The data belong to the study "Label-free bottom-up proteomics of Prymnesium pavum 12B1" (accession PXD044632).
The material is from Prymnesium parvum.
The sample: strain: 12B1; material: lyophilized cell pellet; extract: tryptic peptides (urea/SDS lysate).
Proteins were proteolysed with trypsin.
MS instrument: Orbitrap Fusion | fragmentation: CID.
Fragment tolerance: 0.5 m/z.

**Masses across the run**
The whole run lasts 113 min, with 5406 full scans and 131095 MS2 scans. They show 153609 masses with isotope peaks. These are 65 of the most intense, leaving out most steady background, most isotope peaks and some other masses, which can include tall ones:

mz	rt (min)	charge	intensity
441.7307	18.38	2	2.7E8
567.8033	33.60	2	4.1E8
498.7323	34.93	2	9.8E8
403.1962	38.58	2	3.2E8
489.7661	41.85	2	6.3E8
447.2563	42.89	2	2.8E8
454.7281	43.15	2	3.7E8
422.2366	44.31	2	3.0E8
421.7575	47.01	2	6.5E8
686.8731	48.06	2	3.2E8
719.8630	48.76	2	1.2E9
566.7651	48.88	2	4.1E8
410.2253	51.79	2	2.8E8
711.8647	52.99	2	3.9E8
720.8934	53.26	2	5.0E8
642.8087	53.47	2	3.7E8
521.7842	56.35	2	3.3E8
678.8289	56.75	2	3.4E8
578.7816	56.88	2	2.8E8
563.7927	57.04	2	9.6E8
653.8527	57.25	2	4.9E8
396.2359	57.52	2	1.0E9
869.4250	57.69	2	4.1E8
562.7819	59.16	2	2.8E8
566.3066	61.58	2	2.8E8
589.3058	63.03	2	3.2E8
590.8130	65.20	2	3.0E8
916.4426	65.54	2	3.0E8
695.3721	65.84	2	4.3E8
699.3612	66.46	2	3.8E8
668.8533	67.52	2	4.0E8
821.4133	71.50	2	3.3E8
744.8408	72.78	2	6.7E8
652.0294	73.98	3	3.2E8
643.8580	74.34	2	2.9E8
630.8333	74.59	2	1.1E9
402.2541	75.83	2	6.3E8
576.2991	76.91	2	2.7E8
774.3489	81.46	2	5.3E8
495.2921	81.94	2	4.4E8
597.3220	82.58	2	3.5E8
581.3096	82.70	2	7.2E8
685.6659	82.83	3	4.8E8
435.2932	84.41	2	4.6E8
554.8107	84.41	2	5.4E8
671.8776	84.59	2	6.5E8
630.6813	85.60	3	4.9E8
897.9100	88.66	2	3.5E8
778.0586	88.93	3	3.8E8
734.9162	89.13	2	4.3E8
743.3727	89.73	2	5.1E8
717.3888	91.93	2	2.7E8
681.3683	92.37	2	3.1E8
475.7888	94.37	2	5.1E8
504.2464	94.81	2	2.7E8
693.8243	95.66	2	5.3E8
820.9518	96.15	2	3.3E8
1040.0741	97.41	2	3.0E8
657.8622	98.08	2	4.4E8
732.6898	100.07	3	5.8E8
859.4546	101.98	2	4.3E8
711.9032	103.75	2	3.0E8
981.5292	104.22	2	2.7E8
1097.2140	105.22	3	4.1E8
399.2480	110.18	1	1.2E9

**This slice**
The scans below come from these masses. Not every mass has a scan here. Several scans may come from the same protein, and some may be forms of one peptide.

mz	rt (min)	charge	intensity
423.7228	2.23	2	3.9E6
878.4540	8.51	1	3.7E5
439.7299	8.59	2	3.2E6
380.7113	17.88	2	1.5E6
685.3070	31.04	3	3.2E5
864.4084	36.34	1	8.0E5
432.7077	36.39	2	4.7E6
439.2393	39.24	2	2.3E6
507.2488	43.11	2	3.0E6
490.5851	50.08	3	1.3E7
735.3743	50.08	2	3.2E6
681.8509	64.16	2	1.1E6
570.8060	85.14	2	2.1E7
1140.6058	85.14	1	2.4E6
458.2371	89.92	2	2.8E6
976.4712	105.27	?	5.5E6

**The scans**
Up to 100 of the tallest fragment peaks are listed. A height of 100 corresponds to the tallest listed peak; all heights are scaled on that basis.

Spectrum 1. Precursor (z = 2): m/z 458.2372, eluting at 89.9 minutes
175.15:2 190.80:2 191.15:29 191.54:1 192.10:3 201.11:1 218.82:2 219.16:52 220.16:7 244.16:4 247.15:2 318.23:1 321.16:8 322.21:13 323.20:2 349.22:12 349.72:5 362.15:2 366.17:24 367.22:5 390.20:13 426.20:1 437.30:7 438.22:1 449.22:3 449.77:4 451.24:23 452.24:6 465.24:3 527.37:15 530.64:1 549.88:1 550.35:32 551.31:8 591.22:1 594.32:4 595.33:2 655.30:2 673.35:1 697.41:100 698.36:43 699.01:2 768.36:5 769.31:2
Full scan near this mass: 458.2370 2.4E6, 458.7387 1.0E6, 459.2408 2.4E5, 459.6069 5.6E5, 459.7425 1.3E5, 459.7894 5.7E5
Assignment: FAFVEFR 0.99
Assignments: 175.15 y1, 322.21 y2, 451.24 y3, 550.35 y4, 697.41 y5, 768.36 y6, 219.16 b2, 366.17 b3, 465.24 b4, 594.32 b5, 191.15 a2, 437.30 a4, 349.22 y5 2+ or b3-NH3, 449.22 prec-H2O 2+, 367.22 b3 iso1, 452.24 y3 iso1, 551.31 y4 iso1, 595.33 b5 iso1, 698.36 y5 iso1, 769.31 y6 iso1

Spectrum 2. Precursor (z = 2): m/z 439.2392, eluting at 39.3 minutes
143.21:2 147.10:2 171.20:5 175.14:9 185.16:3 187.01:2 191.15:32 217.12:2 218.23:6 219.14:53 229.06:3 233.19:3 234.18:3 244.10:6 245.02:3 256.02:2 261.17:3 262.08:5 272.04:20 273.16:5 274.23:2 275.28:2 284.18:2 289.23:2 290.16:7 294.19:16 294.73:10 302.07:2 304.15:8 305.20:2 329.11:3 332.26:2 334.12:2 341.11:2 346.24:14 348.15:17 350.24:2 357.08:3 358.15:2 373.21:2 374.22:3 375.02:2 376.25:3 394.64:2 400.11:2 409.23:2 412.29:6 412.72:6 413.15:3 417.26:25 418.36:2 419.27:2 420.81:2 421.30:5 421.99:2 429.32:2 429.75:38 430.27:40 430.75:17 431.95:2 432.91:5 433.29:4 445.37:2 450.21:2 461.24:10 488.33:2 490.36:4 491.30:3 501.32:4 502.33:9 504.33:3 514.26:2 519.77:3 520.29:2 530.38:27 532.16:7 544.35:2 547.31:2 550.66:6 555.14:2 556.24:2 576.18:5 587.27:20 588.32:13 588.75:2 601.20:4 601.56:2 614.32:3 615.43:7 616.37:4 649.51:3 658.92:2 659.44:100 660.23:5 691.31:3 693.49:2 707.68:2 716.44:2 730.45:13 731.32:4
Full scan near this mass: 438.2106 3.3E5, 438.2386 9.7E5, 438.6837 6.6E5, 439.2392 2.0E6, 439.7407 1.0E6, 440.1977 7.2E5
Assignment: FAELAGAAK 0.99
Assignments: 147.10 y1, 218.23 y2, 346.24 y4, 417.26 y5, 530.38 y6, 659.44 y7, 730.45 y8, 219.14 b2, 348.15 b3, 461.24 b4, 191.15 a2, 430.27 prec-H2O 2+, 418.36 y5 iso1

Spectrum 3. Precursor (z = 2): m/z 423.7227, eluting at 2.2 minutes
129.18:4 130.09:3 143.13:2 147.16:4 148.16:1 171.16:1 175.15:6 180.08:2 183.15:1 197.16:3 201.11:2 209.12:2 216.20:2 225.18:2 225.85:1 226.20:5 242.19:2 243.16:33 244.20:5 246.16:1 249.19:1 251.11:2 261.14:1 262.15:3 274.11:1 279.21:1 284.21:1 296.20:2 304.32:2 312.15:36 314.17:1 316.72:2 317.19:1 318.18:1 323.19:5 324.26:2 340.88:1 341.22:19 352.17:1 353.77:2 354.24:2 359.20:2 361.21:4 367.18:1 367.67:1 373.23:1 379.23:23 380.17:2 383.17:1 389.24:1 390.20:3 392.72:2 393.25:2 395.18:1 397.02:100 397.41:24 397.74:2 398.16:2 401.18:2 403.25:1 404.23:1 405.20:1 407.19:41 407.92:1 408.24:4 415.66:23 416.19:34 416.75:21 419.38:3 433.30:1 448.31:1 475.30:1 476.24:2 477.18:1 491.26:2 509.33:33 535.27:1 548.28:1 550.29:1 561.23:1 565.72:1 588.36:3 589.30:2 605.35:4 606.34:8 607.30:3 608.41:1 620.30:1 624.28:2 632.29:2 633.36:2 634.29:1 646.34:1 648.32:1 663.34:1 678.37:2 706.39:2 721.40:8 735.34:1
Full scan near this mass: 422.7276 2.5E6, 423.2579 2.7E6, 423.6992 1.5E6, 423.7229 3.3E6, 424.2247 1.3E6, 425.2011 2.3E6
Assignment: not identified

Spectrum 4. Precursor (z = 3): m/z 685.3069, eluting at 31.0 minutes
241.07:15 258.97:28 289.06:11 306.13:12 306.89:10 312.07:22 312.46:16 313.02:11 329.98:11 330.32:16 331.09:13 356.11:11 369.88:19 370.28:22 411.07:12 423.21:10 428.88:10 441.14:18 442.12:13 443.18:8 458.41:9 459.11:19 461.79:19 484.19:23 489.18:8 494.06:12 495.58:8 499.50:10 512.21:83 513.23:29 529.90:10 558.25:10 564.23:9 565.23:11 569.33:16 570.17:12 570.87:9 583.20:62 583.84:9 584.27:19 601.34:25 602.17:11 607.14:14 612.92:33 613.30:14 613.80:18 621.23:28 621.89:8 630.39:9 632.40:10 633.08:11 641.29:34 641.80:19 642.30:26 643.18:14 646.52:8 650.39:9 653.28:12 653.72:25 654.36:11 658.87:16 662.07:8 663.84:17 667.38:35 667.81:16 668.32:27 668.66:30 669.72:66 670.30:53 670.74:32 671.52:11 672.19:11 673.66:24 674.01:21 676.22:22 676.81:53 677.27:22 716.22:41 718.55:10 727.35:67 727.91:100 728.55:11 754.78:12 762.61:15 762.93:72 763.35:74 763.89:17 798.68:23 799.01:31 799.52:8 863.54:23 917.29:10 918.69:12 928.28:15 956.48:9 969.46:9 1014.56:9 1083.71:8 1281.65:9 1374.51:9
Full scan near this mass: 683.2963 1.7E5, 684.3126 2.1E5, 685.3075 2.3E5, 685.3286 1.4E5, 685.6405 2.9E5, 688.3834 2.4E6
Assignment: EAEEAADGGSSQLAGPHASGGR 0.99
Assignments: 289.06 y3, 369.88 y8 2+, 569.33 y12 2+, 612.92 y13 2+, 1281.65 y14, 641.29 y14 2+, 669.72 y15 2+, 727.35 y16 2+, 763.35 y17 2+, 798.68 y18 2+, 329.98 b3, 459.11 b4, 601.34 b6, 716.22 b7, 917.29 b10, 658.87 b14 2+, 312.07 b3-H2O, 512.21 b5-H2O, 583.20 b6-H2O, 441.14 b4-H2O or y15-H2O 3+, 513.23 b5-H2O iso1, 602.17 b6 iso1

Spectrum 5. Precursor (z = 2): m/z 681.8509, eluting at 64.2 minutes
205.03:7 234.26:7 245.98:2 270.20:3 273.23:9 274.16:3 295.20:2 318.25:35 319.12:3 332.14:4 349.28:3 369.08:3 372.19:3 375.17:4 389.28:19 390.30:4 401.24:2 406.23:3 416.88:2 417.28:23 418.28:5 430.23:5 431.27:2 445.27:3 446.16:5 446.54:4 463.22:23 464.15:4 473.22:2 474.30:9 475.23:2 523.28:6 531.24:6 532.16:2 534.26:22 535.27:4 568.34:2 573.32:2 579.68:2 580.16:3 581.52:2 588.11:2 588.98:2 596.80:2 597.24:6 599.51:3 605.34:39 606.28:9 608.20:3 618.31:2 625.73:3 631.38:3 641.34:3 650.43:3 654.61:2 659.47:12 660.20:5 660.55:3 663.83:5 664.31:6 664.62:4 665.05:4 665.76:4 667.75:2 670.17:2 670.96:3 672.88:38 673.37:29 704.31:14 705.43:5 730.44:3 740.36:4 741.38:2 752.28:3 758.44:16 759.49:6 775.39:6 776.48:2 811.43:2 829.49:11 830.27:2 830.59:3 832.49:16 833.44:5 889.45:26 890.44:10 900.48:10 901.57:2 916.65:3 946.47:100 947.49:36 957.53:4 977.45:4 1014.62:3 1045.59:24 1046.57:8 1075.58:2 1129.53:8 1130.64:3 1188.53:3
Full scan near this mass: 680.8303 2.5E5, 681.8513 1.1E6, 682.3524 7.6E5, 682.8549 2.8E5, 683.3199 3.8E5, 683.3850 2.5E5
Assignment: FGLVGGGAVAAGGDSK 0.99
Assignments: 234.26 y2, 349.28 y3, 406.23 y4, 463.22 y5, 534.26 y6, 605.34 y7, 704.31 y8, 775.39 y9, 832.49 y10, 889.45 y11, 946.47 y12, 1045.59 y13, 205.03 b2, 318.25 b3, 417.28 b4, 474.30 b5, 531.24 b6, 659.47 b8, 758.44 b9, 829.49 b10, 900.48 b11, 957.53 b12, 1014.62 b13, 1129.53 b14, 332.14 y3-NH3, 641.34 b8-H2O, 740.36 b9-H2O, 811.43 b10-H2O, 389.28 a4, 631.38 a8, 672.88 prec-H2O 2+, 418.28 b4 iso1, 464.15 y5 iso1, 475.23 b5 iso1, 532.16 b6 iso1, 535.27 y6 iso1, 606.28 y7 iso1, 705.43 y8 iso1, 741.38 b9-H2O iso1, 759.49 b9 iso1, 776.48 y9 iso1, 833.44 y10 iso1, 890.44 y11 iso1, 901.57 b11 iso1, 947.49 y12 iso1, 1046.57 y13 iso1, 1130.64 b14 iso1

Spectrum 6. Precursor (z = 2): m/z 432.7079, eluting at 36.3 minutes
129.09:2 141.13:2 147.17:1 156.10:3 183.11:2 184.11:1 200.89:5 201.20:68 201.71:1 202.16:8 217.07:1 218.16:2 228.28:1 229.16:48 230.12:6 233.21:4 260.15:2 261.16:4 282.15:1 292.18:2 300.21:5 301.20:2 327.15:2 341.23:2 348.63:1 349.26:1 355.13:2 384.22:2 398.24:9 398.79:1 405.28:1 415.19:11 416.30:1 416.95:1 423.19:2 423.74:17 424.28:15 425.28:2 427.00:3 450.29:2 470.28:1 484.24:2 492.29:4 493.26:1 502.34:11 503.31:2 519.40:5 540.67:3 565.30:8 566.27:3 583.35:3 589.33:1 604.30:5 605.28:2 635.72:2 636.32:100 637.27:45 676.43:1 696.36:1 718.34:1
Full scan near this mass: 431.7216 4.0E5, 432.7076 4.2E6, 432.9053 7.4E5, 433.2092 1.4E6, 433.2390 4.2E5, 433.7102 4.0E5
Assignment: DIADTMAK 0.99
Assignments: 565.30 y5, 636.32 y6, 229.16 b2, 300.21 b3, 415.19 b4, 201.20 a2, 423.74 prec-H2O 2+, 416.30 b4 iso1, 566.27 y5 iso1, 637.27 y6 iso1

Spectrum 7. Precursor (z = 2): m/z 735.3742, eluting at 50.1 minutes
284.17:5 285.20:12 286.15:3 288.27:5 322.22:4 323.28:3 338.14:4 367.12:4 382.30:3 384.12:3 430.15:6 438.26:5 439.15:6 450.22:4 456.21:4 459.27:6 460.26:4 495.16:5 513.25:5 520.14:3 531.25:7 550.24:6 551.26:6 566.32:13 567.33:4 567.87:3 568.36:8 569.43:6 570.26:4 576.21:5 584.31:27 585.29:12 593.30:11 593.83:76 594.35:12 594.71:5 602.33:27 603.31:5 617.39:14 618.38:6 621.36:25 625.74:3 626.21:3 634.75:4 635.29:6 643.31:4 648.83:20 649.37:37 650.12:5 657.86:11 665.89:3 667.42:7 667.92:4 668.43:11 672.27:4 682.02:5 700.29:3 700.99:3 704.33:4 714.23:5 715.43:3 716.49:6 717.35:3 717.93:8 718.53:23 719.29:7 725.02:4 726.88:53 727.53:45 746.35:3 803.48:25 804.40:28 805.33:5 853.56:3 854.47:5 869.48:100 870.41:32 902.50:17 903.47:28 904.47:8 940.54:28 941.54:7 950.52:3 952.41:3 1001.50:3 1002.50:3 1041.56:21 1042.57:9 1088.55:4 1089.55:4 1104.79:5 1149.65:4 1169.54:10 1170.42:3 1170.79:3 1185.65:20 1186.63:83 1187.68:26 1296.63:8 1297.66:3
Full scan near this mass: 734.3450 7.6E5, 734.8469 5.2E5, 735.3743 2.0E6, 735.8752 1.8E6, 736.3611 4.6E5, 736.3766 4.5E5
Assignment: GVQPSVVGEGTHFR 0.99
Assignments: 322.22 y2, 459.27 y3, 617.39 y5, 746.35 y6, 803.48 y7, 902.50 y8, 1001.50 y9, 1088.55 y10, 1185.65 y11, 593.30 y11 2+, 285.20 b3, 382.30 b4, 568.36 b6, 667.42 b7, 853.56 b9, 584.31 y11-H2O 2+, 1296.63 y12-NH3, 550.24 b6-H2O, 649.37 b7-H2O, 618.38 y5 iso1, 1297.66 y12-NH3 iso1

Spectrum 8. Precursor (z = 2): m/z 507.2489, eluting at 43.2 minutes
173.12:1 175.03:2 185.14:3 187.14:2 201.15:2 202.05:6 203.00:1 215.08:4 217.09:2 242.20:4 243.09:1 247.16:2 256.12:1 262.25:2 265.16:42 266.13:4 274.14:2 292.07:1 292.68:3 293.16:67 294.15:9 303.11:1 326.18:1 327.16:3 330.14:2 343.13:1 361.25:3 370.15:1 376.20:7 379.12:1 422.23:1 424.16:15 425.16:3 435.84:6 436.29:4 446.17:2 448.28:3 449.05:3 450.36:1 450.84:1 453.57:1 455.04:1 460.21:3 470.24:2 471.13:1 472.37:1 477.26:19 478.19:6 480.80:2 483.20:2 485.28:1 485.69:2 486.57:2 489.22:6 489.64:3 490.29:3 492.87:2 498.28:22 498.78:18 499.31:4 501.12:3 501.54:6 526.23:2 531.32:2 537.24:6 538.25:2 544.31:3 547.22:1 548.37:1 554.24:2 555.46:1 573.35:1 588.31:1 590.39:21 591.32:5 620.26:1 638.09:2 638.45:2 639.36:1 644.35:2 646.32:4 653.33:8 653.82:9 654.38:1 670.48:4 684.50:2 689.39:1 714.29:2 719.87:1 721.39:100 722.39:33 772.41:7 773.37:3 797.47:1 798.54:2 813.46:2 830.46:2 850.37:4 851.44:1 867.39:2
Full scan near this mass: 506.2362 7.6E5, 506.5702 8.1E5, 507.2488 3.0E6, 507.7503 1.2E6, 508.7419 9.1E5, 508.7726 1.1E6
Assignment: YEMITSAAK 0.99
Assignments: 376.20 y4, 477.26 y5, 590.39 y6, 721.39 y7, 361.25 y7 2+, 293.16 b2, 424.16 b3, 537.24 b4, 460.21 y5-NH3, 265.16 a2, 498.28 prec-H2O 2+, 425.16 b3 iso1, 478.19 y5 iso1, 538.25 b4 iso1, 591.32 y6 iso1, 722.39 y7 iso1

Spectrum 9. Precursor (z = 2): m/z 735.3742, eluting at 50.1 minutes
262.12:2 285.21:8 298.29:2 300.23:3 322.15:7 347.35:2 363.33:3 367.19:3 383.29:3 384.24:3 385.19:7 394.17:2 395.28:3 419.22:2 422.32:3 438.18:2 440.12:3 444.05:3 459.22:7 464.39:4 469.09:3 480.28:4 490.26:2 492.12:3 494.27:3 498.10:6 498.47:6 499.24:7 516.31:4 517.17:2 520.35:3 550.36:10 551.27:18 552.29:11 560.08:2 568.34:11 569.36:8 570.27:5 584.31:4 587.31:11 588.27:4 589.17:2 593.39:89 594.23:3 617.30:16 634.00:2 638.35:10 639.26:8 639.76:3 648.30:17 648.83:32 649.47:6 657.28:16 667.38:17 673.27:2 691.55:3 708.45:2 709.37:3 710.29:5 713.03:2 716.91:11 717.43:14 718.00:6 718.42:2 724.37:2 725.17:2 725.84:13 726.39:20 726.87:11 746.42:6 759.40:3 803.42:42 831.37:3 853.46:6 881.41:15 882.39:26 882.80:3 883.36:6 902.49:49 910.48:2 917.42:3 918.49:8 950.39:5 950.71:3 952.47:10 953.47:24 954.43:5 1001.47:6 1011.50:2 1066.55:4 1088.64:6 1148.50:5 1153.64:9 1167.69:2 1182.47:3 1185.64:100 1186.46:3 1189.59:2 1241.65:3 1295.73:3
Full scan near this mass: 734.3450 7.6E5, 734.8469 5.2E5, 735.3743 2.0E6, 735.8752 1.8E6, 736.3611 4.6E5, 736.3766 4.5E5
The same precursor as scan 7 and at about the same time. The peaks in common include scan 7's y5, y6, y7, y8, y9, y10, y11 and y11 2+.
Assignment: GVQPSVVGEGTHFR 0.99
Assignments: 322.15 y2, 459.22 y3, 617.30 y5, 746.42 y6, 803.42 y7, 902.49 y8, 1001.47 y9, 1088.64 y10, 1185.64 y11, 593.39 y11 2+, 657.28 y12 2+, 285.21 b3, 568.34 b6, 667.38 b7, 724.37 b8, 853.46 b9, 910.48 b10, 1011.50 b11, 1167.69 y11-H2O, 550.36 b6-H2O, 551.27 b6-NH3, 648.30 b13 2+ or y12-H2O 2+, 726.39 prec-H2O 2+, 1186.46 y11 iso1

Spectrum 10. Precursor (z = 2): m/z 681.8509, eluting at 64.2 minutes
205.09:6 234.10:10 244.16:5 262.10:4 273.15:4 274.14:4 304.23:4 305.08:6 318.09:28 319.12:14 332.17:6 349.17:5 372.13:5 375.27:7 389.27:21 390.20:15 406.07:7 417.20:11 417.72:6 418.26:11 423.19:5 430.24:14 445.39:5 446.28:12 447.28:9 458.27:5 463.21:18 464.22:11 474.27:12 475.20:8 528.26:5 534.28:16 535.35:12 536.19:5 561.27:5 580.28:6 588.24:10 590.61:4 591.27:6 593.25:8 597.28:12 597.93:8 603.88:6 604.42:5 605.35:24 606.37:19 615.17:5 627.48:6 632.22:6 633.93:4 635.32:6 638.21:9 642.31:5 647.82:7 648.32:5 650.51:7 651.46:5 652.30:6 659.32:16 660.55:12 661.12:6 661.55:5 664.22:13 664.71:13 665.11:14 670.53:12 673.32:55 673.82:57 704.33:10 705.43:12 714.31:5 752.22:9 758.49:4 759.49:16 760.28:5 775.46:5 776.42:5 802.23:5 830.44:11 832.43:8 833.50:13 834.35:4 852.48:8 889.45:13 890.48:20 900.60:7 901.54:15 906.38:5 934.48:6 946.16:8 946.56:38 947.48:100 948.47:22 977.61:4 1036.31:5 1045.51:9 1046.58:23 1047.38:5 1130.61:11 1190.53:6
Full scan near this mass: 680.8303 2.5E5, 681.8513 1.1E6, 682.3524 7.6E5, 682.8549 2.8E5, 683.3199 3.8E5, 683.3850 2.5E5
The same precursor as scan 5 and at about the same time. Shared peaks include scan 5's y6, y7, y8, y9, y10, y11, y12 and y13.
Assignment: FGLVGGGAVAAGGDSK 0.99
Assignments: 234.10 y2, 349.17 y3, 463.21 y5, 534.28 y6, 605.35 y7, 704.33 y8, 775.46 y9, 832.43 y10, 889.45 y11, 946.56 y12, 1045.51 y13, 205.09 b2, 318.09 b3, 417.20 b4, 474.27 b5, 659.32 b8, 758.49 b9, 900.60 b11, 332.17 y3-NH3, 389.27 a4, 446.28 a5, 588.24 b7 or y7-NH3, 673.32 prec-H2O 2+, 673.82 prec-NH3 2+

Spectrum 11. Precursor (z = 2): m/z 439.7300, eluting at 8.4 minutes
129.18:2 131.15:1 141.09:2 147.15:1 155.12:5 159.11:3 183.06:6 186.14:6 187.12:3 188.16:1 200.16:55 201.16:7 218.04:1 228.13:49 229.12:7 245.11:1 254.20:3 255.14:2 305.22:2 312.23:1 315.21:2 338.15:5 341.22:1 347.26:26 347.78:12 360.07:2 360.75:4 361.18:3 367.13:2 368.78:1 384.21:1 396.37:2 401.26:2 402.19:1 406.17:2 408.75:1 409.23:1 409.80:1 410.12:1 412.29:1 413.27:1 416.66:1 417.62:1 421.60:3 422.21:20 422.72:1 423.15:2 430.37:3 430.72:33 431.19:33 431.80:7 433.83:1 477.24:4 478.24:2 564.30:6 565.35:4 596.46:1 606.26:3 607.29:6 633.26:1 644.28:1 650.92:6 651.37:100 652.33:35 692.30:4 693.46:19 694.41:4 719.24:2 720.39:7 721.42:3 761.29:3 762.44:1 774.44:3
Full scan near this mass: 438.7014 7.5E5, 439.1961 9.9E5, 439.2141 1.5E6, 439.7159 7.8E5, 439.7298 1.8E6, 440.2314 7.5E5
Assignment: NISSATGTK 0.98
Assignments: 477.24 y5, 564.30 y6, 651.37 y7, 228.13 b2, 129.18 y1-H2O, 200.16 a2, 430.72 prec-H2O 2+, 652.33 y7 iso1

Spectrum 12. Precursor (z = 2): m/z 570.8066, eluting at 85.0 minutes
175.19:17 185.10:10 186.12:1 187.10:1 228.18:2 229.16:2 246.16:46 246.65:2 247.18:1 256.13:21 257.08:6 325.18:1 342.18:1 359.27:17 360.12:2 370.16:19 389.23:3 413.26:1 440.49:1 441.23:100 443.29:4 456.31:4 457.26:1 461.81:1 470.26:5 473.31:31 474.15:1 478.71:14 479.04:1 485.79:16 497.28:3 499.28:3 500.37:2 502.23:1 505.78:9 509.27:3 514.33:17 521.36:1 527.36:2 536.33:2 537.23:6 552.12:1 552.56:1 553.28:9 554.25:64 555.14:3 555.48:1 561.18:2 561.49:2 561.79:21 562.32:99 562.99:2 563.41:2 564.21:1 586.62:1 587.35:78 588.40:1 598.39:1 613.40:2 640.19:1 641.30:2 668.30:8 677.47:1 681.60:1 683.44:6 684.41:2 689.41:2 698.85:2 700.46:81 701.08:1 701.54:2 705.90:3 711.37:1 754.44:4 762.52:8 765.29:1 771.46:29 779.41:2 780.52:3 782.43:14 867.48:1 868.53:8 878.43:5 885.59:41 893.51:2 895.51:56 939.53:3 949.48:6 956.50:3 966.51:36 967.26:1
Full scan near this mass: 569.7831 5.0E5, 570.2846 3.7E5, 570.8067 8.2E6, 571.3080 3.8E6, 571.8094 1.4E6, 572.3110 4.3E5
Assignment: [Acetyl]-AAANALNNLAR 0.99
Assignments: 175.19 y1, 246.16 y2, 359.27 y3, 473.31 y4, 587.35 y5, 700.46 y6, 771.46 y7, 885.59 y8, 443.29 y8 2+, 956.50 y9, 478.71 y9 2+, 514.33 y10 2+, 185.10 b2, 256.13 b3, 370.16 b4, 441.23 b5, 554.25 b6, 668.30 b7, 782.43 b8, 895.51 b9, 966.51 b10, 456.31 y4-NH3, 683.44 y6-NH3, 868.53 y8-NH3, 939.53 y9-NH3, 537.23 b6-NH3, 878.43 b9-NH3, 949.48 b10-NH3, 561.79 prec-H2O 2+, 360.12 y3 iso1, 457.26 y4-NH3 iso1, 474.15 y4 iso1, 555.14 b6 iso1, 588.40 y5 iso1, 684.41 y6-NH3 iso1

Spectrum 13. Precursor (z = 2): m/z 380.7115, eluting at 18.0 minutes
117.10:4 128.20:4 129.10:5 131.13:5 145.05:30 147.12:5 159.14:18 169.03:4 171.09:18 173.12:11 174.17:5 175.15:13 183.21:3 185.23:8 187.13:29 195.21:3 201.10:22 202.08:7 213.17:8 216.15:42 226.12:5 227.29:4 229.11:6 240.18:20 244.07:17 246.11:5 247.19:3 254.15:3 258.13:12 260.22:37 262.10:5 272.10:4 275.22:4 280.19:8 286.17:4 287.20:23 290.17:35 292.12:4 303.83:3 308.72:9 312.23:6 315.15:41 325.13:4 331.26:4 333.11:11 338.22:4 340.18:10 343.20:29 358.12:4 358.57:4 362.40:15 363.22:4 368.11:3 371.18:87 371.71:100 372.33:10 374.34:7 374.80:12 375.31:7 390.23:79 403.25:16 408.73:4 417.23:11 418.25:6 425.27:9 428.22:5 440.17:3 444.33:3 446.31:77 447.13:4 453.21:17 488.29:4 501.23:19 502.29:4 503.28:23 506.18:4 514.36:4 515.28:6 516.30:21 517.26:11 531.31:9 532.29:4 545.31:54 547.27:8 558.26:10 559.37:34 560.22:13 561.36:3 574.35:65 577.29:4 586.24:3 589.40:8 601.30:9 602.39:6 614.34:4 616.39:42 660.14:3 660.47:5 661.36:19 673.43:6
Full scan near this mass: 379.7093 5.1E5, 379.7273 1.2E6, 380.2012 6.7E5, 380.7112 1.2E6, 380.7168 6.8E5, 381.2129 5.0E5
Assignment: SGAVADIK 0.98
Assignments: 147.12 y1, 260.22 y2, 446.31 y4, 545.31 y5, 616.39 y6, 308.72 y6 2+, 673.43 y7, 145.05 b2, 216.15 b3, 315.15 b4, 501.23 b6, 614.34 b7, 129.10 y1-H2O, 428.22 y4-H2O, 117.10 a2, 287.20 a4, 371.71 prec-H2O 2+, 447.13 y4 iso1, 502.29 b6 iso1

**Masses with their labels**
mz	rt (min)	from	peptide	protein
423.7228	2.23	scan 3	no label	-
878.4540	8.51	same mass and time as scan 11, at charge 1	NISSATGTK	Prohibitin (A0AB34JQD1)
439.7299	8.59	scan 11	NISSATGTK	Prohibitin (A0AB34JQD1)
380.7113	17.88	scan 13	SGAVADIK	RRM domain-containing protein (A0AB34INU9)
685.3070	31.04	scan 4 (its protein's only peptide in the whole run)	EAEEAADGGSSQLAGPHASGGR	Transcription initiation factor IIE subunit alpha N-terminal domain-containing protein (A0AB34J5Z7) (rests on one peptide)
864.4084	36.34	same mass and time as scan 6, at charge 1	DIADTMAK	Prohibitin (A0AB34JQD1)
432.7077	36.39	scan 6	DIADTMAK	Prohibitin (A0AB34JQD1)
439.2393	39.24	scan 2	FAELAGAAK	RRM domain-containing protein (A0AB34INU9)
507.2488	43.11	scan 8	YEMITSAAK	RRM domain-containing protein (A0AB34IL42)
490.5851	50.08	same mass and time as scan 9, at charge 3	GVQPSVVGEGTHFR	Prohibitin (A0AB34JQD1)
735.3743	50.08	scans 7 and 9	GVQPSVVGEGTHFR	Prohibitin (A0AB34JQD1)
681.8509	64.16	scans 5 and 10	FGLVGGGAVAAGGDSK	RRM domain-containing protein (A0AB34IL42)
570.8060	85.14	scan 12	[Acetyl]-AAANALNNLAR	Prohibitin (A0AB34JQD1)
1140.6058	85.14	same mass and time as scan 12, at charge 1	[Acetyl]-AAANALNNLAR	Prohibitin (A0AB34JQD1)
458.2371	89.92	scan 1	FAFVEFR	RRM domain-containing protein (A0AB34IL42)
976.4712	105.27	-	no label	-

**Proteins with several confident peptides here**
- Scans 1, 5, 8 and 10: 3 peptides of RRM domain-containing protein (AB1Y20_012607, A0AB34IL42). These scans cover residues 299-314, 367-373 and 516-524 of its 549 residues.
- Scans 2 and 13: 2 peptides of RRM domain-containing protein (AB1Y20_011048, A0AB34INU9). These scans cover residues 475-482 and 497-505 of its 532 residues.
- Scans 6, 7, 9, 11 and 12: 4 peptides of Prohibitin (AB1Y20_019084, A0AB34JQD1). These scans cover residues 2-12, 45-58, 76-84 and 246-253 of its 276 residues.